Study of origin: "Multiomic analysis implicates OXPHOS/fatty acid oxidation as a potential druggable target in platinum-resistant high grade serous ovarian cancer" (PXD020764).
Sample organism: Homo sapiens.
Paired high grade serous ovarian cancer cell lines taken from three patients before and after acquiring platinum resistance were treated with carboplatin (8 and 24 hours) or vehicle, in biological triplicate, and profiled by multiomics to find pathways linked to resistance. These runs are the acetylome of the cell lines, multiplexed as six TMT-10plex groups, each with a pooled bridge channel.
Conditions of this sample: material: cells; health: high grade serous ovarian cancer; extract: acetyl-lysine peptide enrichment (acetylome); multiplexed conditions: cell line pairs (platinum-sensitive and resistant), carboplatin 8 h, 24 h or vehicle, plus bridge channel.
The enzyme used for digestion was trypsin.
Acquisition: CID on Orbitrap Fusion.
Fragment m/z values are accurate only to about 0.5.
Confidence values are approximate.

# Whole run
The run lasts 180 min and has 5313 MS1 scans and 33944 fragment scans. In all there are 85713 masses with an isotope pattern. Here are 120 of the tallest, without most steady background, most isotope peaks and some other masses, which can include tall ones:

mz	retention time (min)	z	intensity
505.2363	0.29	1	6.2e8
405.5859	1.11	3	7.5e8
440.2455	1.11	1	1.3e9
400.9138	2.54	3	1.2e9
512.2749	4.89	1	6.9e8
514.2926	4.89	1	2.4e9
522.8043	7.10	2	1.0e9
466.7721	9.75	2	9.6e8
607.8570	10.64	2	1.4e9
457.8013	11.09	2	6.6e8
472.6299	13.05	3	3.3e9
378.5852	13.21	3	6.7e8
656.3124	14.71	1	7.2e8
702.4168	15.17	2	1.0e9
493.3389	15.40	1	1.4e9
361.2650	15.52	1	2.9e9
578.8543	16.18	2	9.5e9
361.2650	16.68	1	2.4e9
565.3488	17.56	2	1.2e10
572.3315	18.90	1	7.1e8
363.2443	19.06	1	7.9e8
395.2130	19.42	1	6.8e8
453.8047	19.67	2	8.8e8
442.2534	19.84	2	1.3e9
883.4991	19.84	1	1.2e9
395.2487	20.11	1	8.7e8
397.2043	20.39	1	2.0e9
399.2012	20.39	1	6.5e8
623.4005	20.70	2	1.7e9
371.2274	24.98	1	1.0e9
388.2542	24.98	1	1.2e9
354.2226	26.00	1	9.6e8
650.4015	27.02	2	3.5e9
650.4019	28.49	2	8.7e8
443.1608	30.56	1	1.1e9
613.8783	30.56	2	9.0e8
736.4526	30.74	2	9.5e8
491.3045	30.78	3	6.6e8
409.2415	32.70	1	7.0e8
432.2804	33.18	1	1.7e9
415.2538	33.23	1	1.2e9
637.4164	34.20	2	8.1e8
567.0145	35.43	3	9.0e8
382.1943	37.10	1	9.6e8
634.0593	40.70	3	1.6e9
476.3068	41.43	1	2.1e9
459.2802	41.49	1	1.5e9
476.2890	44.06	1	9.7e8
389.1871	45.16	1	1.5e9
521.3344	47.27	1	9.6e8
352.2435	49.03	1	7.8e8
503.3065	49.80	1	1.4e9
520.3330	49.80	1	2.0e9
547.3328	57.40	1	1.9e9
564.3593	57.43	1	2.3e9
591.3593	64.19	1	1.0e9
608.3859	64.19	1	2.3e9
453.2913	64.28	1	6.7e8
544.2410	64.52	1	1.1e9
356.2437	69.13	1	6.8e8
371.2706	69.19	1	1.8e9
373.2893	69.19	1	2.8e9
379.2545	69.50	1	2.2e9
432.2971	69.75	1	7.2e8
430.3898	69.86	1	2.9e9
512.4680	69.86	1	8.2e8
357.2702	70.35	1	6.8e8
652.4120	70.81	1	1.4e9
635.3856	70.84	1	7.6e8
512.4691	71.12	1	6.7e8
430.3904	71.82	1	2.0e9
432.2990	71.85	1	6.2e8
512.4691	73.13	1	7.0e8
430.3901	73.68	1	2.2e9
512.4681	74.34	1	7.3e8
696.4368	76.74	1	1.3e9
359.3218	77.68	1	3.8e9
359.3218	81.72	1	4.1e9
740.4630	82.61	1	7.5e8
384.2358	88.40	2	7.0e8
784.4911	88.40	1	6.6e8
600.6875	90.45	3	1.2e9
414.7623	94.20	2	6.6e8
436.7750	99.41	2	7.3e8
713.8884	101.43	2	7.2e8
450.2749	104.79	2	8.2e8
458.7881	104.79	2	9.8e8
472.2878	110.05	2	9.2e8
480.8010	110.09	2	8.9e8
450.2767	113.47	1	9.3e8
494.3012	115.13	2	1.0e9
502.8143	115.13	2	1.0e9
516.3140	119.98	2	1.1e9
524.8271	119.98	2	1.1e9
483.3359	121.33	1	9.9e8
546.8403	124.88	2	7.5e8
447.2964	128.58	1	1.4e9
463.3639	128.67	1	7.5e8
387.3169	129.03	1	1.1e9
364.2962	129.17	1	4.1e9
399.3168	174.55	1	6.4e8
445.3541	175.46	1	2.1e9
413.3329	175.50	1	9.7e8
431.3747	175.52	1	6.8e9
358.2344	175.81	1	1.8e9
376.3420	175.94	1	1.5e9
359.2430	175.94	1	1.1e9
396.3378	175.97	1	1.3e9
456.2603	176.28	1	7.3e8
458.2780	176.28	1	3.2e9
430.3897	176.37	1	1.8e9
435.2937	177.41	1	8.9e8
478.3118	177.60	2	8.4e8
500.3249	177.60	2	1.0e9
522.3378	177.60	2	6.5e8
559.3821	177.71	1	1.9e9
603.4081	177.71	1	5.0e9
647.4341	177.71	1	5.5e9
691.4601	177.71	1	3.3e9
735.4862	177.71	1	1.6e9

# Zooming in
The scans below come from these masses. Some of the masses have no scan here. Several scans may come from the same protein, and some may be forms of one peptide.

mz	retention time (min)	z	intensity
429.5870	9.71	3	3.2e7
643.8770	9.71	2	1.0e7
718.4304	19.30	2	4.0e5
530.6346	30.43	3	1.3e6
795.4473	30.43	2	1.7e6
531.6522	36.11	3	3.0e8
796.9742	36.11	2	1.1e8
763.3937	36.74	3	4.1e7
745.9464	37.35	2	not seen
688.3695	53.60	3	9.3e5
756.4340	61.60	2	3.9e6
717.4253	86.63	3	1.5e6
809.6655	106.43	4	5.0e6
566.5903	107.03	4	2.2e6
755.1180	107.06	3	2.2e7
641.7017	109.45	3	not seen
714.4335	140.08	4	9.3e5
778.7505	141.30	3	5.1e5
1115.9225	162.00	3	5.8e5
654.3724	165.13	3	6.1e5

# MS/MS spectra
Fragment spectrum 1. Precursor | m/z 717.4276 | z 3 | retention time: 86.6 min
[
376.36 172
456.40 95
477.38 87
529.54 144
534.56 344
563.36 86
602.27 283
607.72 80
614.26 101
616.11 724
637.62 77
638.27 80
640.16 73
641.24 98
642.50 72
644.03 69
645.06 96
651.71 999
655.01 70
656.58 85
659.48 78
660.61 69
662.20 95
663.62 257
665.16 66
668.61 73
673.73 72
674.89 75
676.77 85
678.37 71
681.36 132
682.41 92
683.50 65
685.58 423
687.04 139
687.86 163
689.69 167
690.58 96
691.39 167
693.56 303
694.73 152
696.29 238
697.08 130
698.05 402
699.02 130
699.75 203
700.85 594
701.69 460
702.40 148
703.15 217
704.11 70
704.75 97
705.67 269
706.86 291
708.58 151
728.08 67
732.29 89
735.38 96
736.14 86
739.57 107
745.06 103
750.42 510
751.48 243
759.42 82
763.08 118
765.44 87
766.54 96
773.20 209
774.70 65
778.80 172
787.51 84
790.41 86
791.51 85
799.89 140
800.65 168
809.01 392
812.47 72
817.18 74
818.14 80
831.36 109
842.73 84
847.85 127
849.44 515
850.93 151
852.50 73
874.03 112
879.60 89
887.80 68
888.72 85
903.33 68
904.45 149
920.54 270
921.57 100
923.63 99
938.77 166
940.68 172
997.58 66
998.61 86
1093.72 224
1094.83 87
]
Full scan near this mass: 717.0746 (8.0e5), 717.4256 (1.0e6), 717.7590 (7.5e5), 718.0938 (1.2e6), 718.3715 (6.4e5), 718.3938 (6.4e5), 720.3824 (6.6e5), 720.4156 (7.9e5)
First choice: [TMT6plex]-LLPGELAK[Acetyl]HAVSEGTK[TMT6plex], secure
Source protein: Histone H2B type 1-J (H2BC11, P06899) (or a close relative)
What each peak is: 376.36 (y1), 456.40 (b2), 477.38 (y2), 529.54 (y8 2+), 534.56 (y3), 616.11 (b9 2+), 642.50 (b10-H2O 2+), 651.71 (b10 2+), 663.62 (y4), 700.85 (b11 2+), 739.57 (b5), 750.42 (y5), 751.48 (y5 isotope), 809.01 (b13 2+), 849.44 (y6), 852.50 (b6), 904.45 (y15 2+), 920.54 (y7), 921.57 (y7 isotope), 923.63 (b7), 1093.72 (b8), 1094.83 (b8 isotope)

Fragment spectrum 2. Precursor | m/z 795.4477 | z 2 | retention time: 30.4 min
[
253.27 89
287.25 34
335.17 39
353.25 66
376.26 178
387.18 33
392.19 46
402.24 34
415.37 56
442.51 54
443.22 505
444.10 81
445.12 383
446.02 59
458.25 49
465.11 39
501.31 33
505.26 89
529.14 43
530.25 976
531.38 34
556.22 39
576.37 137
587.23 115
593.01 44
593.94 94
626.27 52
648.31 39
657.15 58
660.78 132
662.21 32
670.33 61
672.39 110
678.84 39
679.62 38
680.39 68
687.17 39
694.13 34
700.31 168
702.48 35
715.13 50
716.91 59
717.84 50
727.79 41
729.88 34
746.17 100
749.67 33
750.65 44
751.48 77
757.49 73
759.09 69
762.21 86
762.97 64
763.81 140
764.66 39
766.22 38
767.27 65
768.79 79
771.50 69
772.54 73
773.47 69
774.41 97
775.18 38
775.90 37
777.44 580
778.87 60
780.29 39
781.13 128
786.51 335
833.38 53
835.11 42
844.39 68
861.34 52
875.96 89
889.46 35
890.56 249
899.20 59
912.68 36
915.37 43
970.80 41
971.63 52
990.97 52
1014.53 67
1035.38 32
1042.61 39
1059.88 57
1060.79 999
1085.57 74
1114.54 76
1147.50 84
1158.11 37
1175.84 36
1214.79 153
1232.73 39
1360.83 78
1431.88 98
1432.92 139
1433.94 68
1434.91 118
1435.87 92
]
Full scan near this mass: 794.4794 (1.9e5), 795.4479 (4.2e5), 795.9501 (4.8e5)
First choice: [TMT6plex]-GQDGIGSK[Acetyl]AEK[TMT6plex], secure
Source protein: Poly [ADP-ribose] polymerase 1 (PARP1, P09874)
What each peak is: 287.25 (b1), 376.26 (y1), 387.18 (a2), 415.37 (b2), 505.26 (y2), 530.25 (b3), 531.38 (b3 isotope), 576.37 (y3), 587.23 (b4), 672.39 (a5), 700.31 (b5), 746.17 (y4), 757.49 (b6), 786.51 (prec-H2O 2+), 833.38 (y5), 844.39 (b7), 890.56 (y6), 1014.53 (b8), 1042.61 (y8-H2O), 1060.79 (y8), 1085.57 (b9), 1214.79 (b10)

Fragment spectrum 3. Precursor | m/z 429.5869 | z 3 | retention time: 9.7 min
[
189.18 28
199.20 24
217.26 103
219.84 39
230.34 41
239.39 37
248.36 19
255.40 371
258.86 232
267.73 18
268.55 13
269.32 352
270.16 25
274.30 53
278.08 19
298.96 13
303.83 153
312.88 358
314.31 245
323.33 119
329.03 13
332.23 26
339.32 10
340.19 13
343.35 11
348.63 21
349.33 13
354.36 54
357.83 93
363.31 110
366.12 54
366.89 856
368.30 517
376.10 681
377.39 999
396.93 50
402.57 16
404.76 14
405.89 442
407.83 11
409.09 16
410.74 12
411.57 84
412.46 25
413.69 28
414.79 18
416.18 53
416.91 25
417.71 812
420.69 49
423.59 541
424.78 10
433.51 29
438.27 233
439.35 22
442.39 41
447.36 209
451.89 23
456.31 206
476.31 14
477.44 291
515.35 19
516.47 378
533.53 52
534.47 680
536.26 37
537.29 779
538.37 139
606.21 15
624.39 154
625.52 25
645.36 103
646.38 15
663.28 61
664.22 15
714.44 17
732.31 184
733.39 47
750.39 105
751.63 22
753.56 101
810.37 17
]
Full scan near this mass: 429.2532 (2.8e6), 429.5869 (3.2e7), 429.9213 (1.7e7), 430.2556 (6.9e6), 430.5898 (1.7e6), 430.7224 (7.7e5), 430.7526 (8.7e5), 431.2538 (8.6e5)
Relative to scan 1, the neutral mass is about 863.52 Da lighter. Shared peaks include that scan's y2, y3, y4 and y5. Moved by the same mass, divided by the ion's charge: scan 1's b11 2+ to 269.32 (b3 2+ here), b13 2+ to 377.39 (b5 2+ here).
First choice: [TMT6plex]-HAVSEGTK[TMT6plex], secure
Source protein: Histone H2B type 1-J (H2BC11, P06899) (or a close relative)
What each peak is: 269.32 (b3 2+), 303.83 (b4-H2O 2+), 312.88 (b4 2+), 323.33 (y4-H2O 2+), 332.23 (y4 2+), 368.30 (b5-H2O 2+), 376.10 (y1 or y5 2+), 377.39 (b5 2+), 405.89 (b6 2+), 423.59 (prec-H2O 3+), 438.27 (b2), 439.35 (b2 isotope), 447.36 (b7-H2O 2+), 456.31 (b7 2+), 477.44 (y2), 534.47 (y3), 537.29 (b3), 538.37 (b3 isotope), 624.39 (b4), 625.52 (b4 isotope), 645.36 (y4-H2O), 646.38 (y4-H2O isotope), 663.28 (y4), 664.22 (y4 isotope), 750.39 (y5), 753.56 (b5)

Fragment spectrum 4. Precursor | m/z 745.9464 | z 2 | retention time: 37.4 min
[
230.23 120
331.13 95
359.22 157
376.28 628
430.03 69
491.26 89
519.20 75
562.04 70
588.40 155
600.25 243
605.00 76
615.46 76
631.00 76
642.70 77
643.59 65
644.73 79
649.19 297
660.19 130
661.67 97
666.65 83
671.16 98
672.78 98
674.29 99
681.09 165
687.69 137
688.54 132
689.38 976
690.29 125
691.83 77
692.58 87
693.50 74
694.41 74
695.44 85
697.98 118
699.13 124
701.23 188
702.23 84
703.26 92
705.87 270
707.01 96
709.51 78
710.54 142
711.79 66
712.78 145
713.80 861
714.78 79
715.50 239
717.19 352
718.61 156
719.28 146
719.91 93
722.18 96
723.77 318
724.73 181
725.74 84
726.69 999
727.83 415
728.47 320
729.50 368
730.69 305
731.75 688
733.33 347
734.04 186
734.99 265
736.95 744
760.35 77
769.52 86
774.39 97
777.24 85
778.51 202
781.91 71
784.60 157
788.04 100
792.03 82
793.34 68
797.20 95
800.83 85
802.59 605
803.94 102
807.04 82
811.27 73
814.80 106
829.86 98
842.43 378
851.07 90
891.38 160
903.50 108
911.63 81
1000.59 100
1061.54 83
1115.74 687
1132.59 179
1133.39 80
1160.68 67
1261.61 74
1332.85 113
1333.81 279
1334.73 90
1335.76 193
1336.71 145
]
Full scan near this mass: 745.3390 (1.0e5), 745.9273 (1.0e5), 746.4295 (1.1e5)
First choice: [TMT6plex]-TSK[Acetyl]TIPSEK[TMT6plex], probable
Source protein: Pre-mRNA cleavage complex 2 protein Pcf11 (PCF11, O94913)
What each peak is: 331.13 (b1), 359.22 (y1-NH3), 376.28 (y1), 588.40 (b3), 689.38 (y4), 690.29 (y4 isotope), 736.95 (prec-H2O 2+), 784.60 (b5-H2O or y5-H2O), 802.59 (y5), 903.50 (y6), 1115.74 (b8), 1160.68 (y8)

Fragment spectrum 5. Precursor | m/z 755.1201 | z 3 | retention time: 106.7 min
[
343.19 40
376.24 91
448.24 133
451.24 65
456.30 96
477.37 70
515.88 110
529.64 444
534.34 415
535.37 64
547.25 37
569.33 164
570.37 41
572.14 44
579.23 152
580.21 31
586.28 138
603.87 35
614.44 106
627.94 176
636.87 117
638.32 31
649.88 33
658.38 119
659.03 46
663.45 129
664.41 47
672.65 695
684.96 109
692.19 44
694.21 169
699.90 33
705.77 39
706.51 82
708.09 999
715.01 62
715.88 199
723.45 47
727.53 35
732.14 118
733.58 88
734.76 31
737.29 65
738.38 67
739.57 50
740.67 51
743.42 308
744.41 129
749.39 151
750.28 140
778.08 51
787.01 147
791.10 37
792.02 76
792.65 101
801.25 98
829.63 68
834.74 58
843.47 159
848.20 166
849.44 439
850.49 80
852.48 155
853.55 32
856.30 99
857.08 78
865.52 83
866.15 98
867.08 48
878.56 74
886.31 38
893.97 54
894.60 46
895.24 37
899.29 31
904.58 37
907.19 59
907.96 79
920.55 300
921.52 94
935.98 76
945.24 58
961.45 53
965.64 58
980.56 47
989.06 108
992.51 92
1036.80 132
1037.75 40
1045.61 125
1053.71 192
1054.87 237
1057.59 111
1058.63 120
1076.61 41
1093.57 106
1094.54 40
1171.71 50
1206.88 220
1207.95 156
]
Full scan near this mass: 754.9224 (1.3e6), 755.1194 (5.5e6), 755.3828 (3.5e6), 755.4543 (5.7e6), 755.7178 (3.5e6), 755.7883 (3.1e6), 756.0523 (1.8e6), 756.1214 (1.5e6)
Relative to scan 1, this peptide measures about 113.08 Da heavier. Recurring here: scan 1's y1, y2, y3, y4, y6, y7, y8 2+ and y15 2+. Shifted by that mass, divided by the ion's charge: that scan's b5 to 852.48 (b6 here), b6 to 965.64 (b7 here), b7 to 1036.80 (b8 here), b8 to 1206.88 (b9 here), b9 2+ to 672.65 (b10 2+ here).
First choice: [TMT6plex]-LLLPGELAK[Acetyl]HAVSEGTK[TMT6plex], secure
Source protein: Histone H2B type 1-J (H2BC11, P06899) (or a close relative)
What each peak is: 343.19 (b1), 376.24 (y1), 456.30 (b2), 477.37 (y2), 529.64 (y8 2+), 534.34 (y3), 535.37 (y3 isotope), 569.33 (b3), 570.37 (b3 isotope), 603.87 (b9 2+), 614.44 (y9 2+), 649.88 (y10 2+), 663.45 (y4), 664.41 (y4 isotope), 672.65 (b10 2+), 706.51 (y11 2+), 708.09 (b11 2+), 723.45 (b5), 749.39 (prec-H2O 3+), 801.25 (b13 2+), 848.20 (y14 2+), 849.44 (y6), 850.49 (y6 isotope), 852.48 (b6), 853.55 (b6 isotope), 865.52 (b14 2+), 893.97 (b15 2+), 904.58 (y15 2+), 920.55 (y7), 921.52 (y7 isotope), 965.64 (b7), 1036.80 (b8), 1037.75 (b8 isotope), 1057.59 (y8), 1206.88 (b9), 1207.95 (b9 isotope)

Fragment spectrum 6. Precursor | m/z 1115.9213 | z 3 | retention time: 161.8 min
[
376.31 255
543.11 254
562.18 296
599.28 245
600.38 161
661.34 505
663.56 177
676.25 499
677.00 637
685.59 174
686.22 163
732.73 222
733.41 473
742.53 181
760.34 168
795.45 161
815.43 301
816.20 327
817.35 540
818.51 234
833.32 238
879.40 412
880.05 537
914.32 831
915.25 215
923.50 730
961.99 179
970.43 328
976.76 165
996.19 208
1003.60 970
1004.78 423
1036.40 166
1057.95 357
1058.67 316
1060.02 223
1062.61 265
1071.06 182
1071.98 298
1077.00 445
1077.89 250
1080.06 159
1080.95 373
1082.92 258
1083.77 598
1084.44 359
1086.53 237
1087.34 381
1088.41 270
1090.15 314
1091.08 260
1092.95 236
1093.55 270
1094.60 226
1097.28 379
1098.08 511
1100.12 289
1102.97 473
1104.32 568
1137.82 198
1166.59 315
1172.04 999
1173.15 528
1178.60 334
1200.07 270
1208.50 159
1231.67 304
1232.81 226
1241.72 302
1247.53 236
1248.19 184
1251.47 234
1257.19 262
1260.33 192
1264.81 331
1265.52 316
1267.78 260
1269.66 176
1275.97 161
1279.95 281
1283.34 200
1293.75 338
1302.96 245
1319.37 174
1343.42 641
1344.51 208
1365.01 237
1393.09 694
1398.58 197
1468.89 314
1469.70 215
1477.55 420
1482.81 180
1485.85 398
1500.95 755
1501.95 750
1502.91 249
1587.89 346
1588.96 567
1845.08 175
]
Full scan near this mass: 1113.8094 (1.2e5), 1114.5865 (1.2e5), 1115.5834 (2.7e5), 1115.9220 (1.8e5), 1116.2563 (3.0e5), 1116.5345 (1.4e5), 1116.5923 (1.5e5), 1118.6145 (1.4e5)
First choice: [TMT6plex]-TSQTWHGGIATIFQ[Deamidated]SPGDEVWGVVWK[TMT6plex], favoured
Source protein: Gamma-glutamylcyclotransferase (GGCT, O75223), if the peptide is right
What each peak is: 376.31 (y1), 562.18 (y2), 599.28 (b9 2+), 661.34 (y3), 685.59 (b11 2+), 760.34 (y4), 815.43 (b13 2+ or b5-H2O), 817.35 (y5), 818.51 (y5 isotope), 833.32 (b5), 880.05 (b14 2+), 923.50 (b15 2+), 970.43 (b6), 1003.60 (y6), 1004.78 (y6 isotope), 1057.95 (b18 2+), 1084.44 (b8), 1172.04 (b20 2+), 1231.67 (y8), 1232.81 (y8 isotope), 1248.19 (y21-H2O 2+), 1257.19 (y21 2+), 1265.52 (b21 2+), 1293.75 (b22 2+), 1343.42 (b23 2+), 1393.09 (b24 2+), 1482.81 (b12), 1485.85 (b25 2+), 1500.95 (y11), 1501.95 (y11 isotope), 1587.89 (y12)

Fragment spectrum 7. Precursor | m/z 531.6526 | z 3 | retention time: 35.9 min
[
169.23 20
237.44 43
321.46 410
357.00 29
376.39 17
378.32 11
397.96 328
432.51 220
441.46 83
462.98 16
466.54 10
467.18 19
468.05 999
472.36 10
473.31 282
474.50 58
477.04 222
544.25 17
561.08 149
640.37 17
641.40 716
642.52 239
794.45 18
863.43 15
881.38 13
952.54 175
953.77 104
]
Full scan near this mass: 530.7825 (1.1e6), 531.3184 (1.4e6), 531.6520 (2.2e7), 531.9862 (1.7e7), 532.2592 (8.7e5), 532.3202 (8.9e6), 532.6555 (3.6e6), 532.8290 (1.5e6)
First choice: [TMT6plex]-PEPAK[Acetyl]SAPAPK[TMT6plex], secure
Source protein: Histone H2B type 1-J (H2BC11, P06899) (or a close relative)
What each peak is: 237.44 (y2 2+), 321.46 (y4 2+), 357.00 (y5 2+), 397.96 (b5 2+), 432.51 (b6-H2O 2+), 441.46 (b6 2+), 473.31 (y2), 474.50 (y2 isotope), 477.04 (b7 2+), 561.08 (b9 2+), 641.40 (y4), 642.52 (y4 isotope), 794.45 (b5), 952.54 (b7)

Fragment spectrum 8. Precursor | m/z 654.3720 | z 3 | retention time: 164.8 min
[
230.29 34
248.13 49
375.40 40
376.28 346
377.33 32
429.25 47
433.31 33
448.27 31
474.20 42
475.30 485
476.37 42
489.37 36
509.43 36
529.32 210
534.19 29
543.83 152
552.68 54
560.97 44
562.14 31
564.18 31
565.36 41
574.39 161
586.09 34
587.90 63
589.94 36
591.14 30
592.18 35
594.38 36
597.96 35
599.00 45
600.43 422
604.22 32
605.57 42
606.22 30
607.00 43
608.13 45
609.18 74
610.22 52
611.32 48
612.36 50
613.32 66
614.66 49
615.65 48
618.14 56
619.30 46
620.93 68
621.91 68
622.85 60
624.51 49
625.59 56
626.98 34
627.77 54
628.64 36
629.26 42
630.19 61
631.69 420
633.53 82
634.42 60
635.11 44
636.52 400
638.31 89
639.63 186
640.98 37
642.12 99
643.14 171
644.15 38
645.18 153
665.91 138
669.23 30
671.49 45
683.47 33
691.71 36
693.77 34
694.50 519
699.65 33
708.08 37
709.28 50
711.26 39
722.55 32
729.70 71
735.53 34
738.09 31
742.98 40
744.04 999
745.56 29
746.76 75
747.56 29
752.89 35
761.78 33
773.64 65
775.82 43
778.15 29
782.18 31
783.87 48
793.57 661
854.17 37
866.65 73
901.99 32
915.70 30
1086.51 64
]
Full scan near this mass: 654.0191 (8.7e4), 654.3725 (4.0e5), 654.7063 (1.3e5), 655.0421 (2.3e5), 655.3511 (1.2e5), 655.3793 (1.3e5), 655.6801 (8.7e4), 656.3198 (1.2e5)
First choice: [TMT6plex]-MSFC[Carbamidomethyl]VYSILGVVK[TMT6plex], secure
Source protein: Exportin-5 (XPO5, Q9HAV4)
What each peak is: 376.28 (y1), 377.33 (y1 isotope), 448.27 (b2), 475.30 (y2), 476.37 (y2 isotope), 543.83 (b7-H2O 2+), 574.39 (y3), 600.43 (b8-H2O 2+), 665.91 (b9 2+), 694.50 (b10 2+), 744.04 (b11 2+), 793.57 (b12 2+)

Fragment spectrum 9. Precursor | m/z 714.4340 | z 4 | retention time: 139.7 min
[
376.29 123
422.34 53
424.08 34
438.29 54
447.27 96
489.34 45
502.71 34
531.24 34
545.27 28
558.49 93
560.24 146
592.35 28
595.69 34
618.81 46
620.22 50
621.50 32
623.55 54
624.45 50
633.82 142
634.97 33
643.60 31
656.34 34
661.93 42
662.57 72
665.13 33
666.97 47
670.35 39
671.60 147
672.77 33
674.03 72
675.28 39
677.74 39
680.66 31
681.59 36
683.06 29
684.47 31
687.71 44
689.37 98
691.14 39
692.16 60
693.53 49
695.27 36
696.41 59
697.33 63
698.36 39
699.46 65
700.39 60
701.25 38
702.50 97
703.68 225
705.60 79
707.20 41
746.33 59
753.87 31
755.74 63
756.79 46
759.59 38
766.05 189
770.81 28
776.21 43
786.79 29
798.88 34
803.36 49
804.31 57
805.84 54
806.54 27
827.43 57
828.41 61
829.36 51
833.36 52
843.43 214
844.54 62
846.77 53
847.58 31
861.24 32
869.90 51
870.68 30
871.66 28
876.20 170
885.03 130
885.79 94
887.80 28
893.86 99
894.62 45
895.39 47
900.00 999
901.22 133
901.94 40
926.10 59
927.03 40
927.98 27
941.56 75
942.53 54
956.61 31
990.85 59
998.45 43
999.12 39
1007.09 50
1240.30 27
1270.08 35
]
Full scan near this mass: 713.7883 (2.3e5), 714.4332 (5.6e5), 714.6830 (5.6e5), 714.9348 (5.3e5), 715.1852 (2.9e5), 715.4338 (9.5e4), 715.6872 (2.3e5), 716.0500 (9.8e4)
First choice: [TMT6plex]-STITSREIQTAVRLLLPGELAK[TMT6plex], secure
Source protein: Histone H2B type 1-J (H2BC11, P06899) (or a close relative)
What each peak is: 376.29 (y1), 447.27 (y2), 531.24 (b3), 558.49 (b13 3+), 560.24 (y3), 633.82 (b15 3+), 671.60 (b16 3+), 689.37 (y4), 703.68 (b17 3+), 766.05 (b19 3+), 843.43 (y6), 844.54 (y6 isotope), 893.86 (b14 2+), 956.61 (y7)

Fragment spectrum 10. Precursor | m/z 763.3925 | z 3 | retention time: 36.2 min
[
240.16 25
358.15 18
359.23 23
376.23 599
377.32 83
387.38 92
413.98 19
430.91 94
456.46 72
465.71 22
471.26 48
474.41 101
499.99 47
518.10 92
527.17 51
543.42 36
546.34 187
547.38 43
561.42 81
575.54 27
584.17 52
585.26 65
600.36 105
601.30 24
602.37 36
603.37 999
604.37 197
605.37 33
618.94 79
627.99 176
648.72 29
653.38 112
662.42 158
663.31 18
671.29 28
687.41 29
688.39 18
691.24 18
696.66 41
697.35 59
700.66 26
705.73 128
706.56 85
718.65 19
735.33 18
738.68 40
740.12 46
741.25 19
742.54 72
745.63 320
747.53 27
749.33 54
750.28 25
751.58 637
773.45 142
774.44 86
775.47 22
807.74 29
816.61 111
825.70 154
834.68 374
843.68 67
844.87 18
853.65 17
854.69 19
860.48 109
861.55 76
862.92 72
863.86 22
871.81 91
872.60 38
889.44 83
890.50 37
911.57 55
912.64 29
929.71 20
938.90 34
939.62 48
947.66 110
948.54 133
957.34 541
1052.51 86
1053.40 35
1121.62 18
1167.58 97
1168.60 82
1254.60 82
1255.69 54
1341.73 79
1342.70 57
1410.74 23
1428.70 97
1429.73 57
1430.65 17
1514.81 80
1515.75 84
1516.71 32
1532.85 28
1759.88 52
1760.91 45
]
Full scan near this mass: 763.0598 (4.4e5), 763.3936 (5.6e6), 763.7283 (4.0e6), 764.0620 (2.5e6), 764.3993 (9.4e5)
First choice: unidentified

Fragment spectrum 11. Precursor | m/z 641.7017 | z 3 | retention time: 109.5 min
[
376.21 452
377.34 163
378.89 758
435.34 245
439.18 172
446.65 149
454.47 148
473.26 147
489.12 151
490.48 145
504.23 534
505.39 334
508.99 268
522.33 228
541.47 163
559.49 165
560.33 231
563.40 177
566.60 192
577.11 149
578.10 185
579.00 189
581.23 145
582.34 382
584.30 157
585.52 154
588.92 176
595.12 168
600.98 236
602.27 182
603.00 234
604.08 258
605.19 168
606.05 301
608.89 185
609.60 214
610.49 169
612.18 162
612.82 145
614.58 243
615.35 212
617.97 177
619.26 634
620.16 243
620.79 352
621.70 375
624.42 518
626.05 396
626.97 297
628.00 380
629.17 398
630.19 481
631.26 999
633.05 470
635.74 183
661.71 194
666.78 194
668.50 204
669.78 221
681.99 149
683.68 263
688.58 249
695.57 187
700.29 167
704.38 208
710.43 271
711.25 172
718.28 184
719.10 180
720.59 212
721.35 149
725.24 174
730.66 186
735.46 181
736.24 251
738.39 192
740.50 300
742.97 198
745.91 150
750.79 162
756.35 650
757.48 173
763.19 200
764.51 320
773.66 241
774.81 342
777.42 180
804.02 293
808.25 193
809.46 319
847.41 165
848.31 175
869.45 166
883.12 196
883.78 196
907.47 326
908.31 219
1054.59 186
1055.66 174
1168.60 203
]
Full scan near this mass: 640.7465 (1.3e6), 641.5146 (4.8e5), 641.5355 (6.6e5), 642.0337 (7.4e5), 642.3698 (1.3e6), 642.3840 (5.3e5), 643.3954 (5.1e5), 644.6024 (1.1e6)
First choice: [TMT6plex]-FFLNGVFIHDQK[TMT6plex], secure
Source protein: Cell cycle progression protein 1 (CCPG1, Q9ULG6)
What each peak is: 376.21 (y1), 377.34 (y1 isotope), 378.89 (y4 2+), 504.23 (y2), 508.99 (y6 2+), 584.30 (b8 2+), 602.27 (y3-NH3), 619.26 (y3), 620.16 (y3 isotope), 700.29 (y10 2+), 710.43 (b10 2+), 738.39 (y4-H2O), 756.35 (y4), 757.48 (y4 isotope), 774.81 (b11 2+), 869.45 (y5), 907.47 (b6), 908.31 (b6 isotope), 1054.59 (b7)

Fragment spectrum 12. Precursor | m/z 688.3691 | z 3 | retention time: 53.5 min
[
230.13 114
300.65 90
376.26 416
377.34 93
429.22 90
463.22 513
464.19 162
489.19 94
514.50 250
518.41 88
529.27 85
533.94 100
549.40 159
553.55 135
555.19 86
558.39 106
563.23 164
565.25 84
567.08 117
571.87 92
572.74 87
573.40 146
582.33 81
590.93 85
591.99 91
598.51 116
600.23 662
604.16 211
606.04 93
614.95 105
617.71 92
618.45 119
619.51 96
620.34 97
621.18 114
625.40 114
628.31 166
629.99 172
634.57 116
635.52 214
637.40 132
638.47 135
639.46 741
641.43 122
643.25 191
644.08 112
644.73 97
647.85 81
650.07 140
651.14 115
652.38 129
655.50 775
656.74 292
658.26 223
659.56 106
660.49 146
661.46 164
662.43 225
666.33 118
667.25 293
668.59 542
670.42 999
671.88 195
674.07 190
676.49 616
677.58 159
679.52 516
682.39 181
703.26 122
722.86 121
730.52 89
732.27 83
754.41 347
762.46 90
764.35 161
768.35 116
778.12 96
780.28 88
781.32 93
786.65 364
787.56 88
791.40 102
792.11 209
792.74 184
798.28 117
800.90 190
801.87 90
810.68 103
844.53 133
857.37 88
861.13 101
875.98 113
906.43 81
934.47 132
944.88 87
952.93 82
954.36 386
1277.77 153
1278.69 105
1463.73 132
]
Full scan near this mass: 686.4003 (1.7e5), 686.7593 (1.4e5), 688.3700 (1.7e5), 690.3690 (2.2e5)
First choice: [TMT6plex]-LYEEK[Acetyl]TGNAWHSK[TMT6plex], secure
Source protein: Poly [ADP-ribose] polymerase 1 (PARP1, P09874)
What each peak is: 376.26 (y1), 377.34 (y1 isotope), 463.22 (y2), 464.19 (y2 isotope), 518.41 (b6 2+), 565.25 (y8 2+), 582.33 (y3-H2O), 600.23 (y3), 635.52 (b3), 639.46 (b9 2+), 732.27 (b10 2+), 764.35 (b4), 786.65 (y4), 787.56 (y4 isotope), 800.90 (b11 2+), 844.53 (b12 2+), 857.37 (y5), 861.13 (y12 2+), 934.47 (b5), 1277.77 (b9), 1278.69 (b9 isotope), 1463.73 (b10)

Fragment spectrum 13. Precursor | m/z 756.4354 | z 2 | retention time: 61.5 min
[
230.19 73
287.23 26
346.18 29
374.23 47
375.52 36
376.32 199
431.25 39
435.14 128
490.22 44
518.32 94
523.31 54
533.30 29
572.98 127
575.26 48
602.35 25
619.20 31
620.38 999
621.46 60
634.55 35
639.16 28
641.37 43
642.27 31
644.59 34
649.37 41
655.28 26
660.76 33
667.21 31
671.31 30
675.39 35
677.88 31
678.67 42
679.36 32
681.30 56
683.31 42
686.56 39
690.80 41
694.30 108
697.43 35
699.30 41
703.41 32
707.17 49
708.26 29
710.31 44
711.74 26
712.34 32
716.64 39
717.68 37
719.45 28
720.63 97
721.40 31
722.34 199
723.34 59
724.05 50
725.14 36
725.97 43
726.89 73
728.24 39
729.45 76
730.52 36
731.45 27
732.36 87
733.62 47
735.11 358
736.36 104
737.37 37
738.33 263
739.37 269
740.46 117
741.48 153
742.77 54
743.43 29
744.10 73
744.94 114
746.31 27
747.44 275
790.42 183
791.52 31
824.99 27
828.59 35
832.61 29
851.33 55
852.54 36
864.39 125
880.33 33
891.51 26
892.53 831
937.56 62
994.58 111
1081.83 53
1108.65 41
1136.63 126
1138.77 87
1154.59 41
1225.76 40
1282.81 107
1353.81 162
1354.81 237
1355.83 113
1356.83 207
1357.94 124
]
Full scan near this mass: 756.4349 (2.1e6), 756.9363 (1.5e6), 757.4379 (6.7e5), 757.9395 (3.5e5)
First choice: [TMT6plex]-GSGSGFK[Acetyl]PFK[TMT6plex], secure
Source protein: SAFB-like transcription modulator (SLTM, Q9NWH9)
What each peak is: 287.23 (b1), 346.18 (a2), 374.23 (b2), 376.32 (y1), 431.25 (b3), 490.22 (a4), 518.32 (b4), 523.31 (y2), 575.26 (b5), 602.35 (y3-H2O), 620.38 (y3), 621.46 (y3 isotope), 694.30 (a6), 722.34 (b6), 723.34 (b6 isotope), 747.44 (prec-H2O 2+), 790.42 (y4), 791.52 (y4 isotope), 864.39 (a7), 892.53 (b7), 937.56 (y5), 994.58 (y6), 1136.63 (b9), 1138.77 (y8), 1225.76 (y9)

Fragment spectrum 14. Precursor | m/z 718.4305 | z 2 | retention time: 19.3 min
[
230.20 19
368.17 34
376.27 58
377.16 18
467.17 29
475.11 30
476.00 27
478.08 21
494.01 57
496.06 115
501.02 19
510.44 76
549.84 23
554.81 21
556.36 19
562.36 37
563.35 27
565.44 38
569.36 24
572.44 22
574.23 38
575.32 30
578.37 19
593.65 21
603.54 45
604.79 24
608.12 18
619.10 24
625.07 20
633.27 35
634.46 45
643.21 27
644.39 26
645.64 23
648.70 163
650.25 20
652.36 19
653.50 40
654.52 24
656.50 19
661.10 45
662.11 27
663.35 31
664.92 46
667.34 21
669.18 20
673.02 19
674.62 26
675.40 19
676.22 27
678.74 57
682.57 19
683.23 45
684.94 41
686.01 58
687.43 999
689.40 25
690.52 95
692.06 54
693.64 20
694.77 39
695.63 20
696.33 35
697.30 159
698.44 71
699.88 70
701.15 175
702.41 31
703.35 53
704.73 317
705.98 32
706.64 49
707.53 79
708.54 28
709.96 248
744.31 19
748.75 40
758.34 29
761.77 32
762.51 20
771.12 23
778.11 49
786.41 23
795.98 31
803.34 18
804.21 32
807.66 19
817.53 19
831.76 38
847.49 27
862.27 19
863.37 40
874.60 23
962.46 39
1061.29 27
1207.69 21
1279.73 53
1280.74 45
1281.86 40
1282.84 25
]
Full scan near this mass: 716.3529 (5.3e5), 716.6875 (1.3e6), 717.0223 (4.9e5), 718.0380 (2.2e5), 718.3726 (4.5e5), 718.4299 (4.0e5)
First choice: [TMT6plex]-SSK[Acetyl]TQASVK[TMT6plex], probable
Source protein: SAFB-like transcription modulator (SLTM, Q9NWH9)
What each peak is: 562.36 (y3), 574.23 (b3), 786.41 (b5-NH3), 874.60 (b6)

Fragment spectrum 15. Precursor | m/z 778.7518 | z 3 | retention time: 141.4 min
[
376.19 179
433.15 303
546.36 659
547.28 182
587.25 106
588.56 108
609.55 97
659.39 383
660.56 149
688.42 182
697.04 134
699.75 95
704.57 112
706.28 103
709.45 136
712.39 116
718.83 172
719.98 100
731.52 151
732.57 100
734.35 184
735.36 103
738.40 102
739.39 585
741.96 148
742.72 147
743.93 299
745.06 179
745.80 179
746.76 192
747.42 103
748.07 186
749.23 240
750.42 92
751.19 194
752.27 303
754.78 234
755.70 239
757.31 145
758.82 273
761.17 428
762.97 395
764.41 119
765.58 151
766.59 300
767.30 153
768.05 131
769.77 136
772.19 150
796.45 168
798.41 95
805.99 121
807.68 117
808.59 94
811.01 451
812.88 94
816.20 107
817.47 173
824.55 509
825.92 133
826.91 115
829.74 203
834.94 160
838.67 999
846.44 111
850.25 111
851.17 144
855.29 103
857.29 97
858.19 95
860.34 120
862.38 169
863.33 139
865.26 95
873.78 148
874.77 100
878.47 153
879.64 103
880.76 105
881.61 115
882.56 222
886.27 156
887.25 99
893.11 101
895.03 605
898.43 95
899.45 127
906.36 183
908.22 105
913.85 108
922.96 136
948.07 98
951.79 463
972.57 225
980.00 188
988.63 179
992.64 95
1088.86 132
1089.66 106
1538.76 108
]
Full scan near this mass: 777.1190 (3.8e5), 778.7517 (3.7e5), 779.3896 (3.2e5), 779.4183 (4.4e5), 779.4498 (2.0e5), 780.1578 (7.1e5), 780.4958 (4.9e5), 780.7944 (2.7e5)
First choice: [TMT6plex]-FFSTLYENC[Carbamidomethyl]FHILGK[TMT6plex], secure
Source protein: Exportin-5 (XPO5, Q9HAV4)
What each peak is: 376.19 (y1), 433.15 (y2), 546.36 (y3), 547.28 (y3 isotope), 609.55 (y8 2+), 659.39 (y4), 660.56 (y4 isotope), 712.39 (b4), 761.17 (b10-H2O 2+), 769.77 (b10 2+), 796.45 (y5), 838.67 (b11 2+), 862.38 (y12 2+), 895.03 (b12 2+), 951.79 (b13 2+), 980.00 (b14 2+ or y14 2+), 988.63 (b6), 1538.76 (b10)

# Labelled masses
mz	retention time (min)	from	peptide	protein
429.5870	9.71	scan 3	[TMT6plex]-HAVSEGTK[TMT6plex]	H2BC11 (or a close relative)
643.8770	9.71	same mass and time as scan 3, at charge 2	[TMT6plex]-HAVSEGTK[TMT6plex]	H2BC11 (or a close relative)
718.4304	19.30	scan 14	[TMT6plex]-SSK[Acetyl]TQASVK[TMT6plex]	SLTM
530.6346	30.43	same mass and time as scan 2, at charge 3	[TMT6plex]-GQDGIGSK[Acetyl]AEK[TMT6plex]	PARP1
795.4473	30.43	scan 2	[TMT6plex]-GQDGIGSK[Acetyl]AEK[TMT6plex]	PARP1
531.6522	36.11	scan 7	[TMT6plex]-PEPAK[Acetyl]SAPAPK[TMT6plex]	H2BC11 (or a close relative)
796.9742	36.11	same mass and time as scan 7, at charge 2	[TMT6plex]-PEPAK[Acetyl]SAPAPK[TMT6plex]	H2BC11 (or a close relative)
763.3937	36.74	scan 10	unassigned	-
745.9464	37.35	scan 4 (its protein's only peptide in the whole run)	[TMT6plex]-TSK[Acetyl]TIPSEK[TMT6plex]	PCF11 (rests on one peptide)
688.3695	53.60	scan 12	[TMT6plex]-LYEEK[Acetyl]TGNAWHSK[TMT6plex]	PARP1
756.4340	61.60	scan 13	[TMT6plex]-GSGSGFK[Acetyl]PFK[TMT6plex]	SLTM
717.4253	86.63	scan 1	[TMT6plex]-LLPGELAK[Acetyl]HAVSEGTK[TMT6plex]	H2BC11 (or a close relative)
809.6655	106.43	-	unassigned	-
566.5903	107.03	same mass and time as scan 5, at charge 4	[TMT6plex]-LLLPGELAK[Acetyl]HAVSEGTK[TMT6plex]	H2BC11 (or a close relative)
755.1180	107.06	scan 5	[TMT6plex]-LLLPGELAK[Acetyl]HAVSEGTK[TMT6plex]	H2BC11 (or a close relative)
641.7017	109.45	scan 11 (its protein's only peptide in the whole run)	[TMT6plex]-FFLNGVFIHDQK[TMT6plex]	CCPG1 (rests on one peptide)
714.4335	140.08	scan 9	[TMT6plex]-STITSREIQTAVRLLLPGELAK[TMT6plex]	H2BC11 (or a close relative)
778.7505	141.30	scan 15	[TMT6plex]-FFSTLYENC[Carbamidomethyl]FHILGK[TMT6plex]	XPO5
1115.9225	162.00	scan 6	[TMT6plex]-TSQTWHGGIATIFQ[Deamidated]SPGDEVWGVVWK[TMT6plex] (uncertain)	GGCT, if the peptide is right
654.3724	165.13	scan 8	[TMT6plex]-MSFC[Carbamidomethyl]VYSILGVVK[TMT6plex]	XPO5

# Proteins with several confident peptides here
- Scans 1, 3, 5, 7 and 9: 5 peptides of Histone H2B type 1-J (H2BC11, P06899). These scans cover residues 2-12 and 88-117 of its 126 residues. Each could also come from a close relative.
- Scans 2 and 12: 2 peptides of Poly [ADP-ribose] polymerase 1 (PARP1, P09874). These scans cover residues 98-108 and 617-629 of its 1014 residues.
- Scans 8 and 15: 2 peptides of Exportin-5 (XPO5, Q9HAV4). These scans cover residues 721-733 and 839-853 of its 1204 residues.
- Scans 13 and 14: 2 peptides of SAFB-like transcription modulator (SLTM, Q9NWH9). These scans cover residues 492-500 and 1018-1027 of its 1034 residues.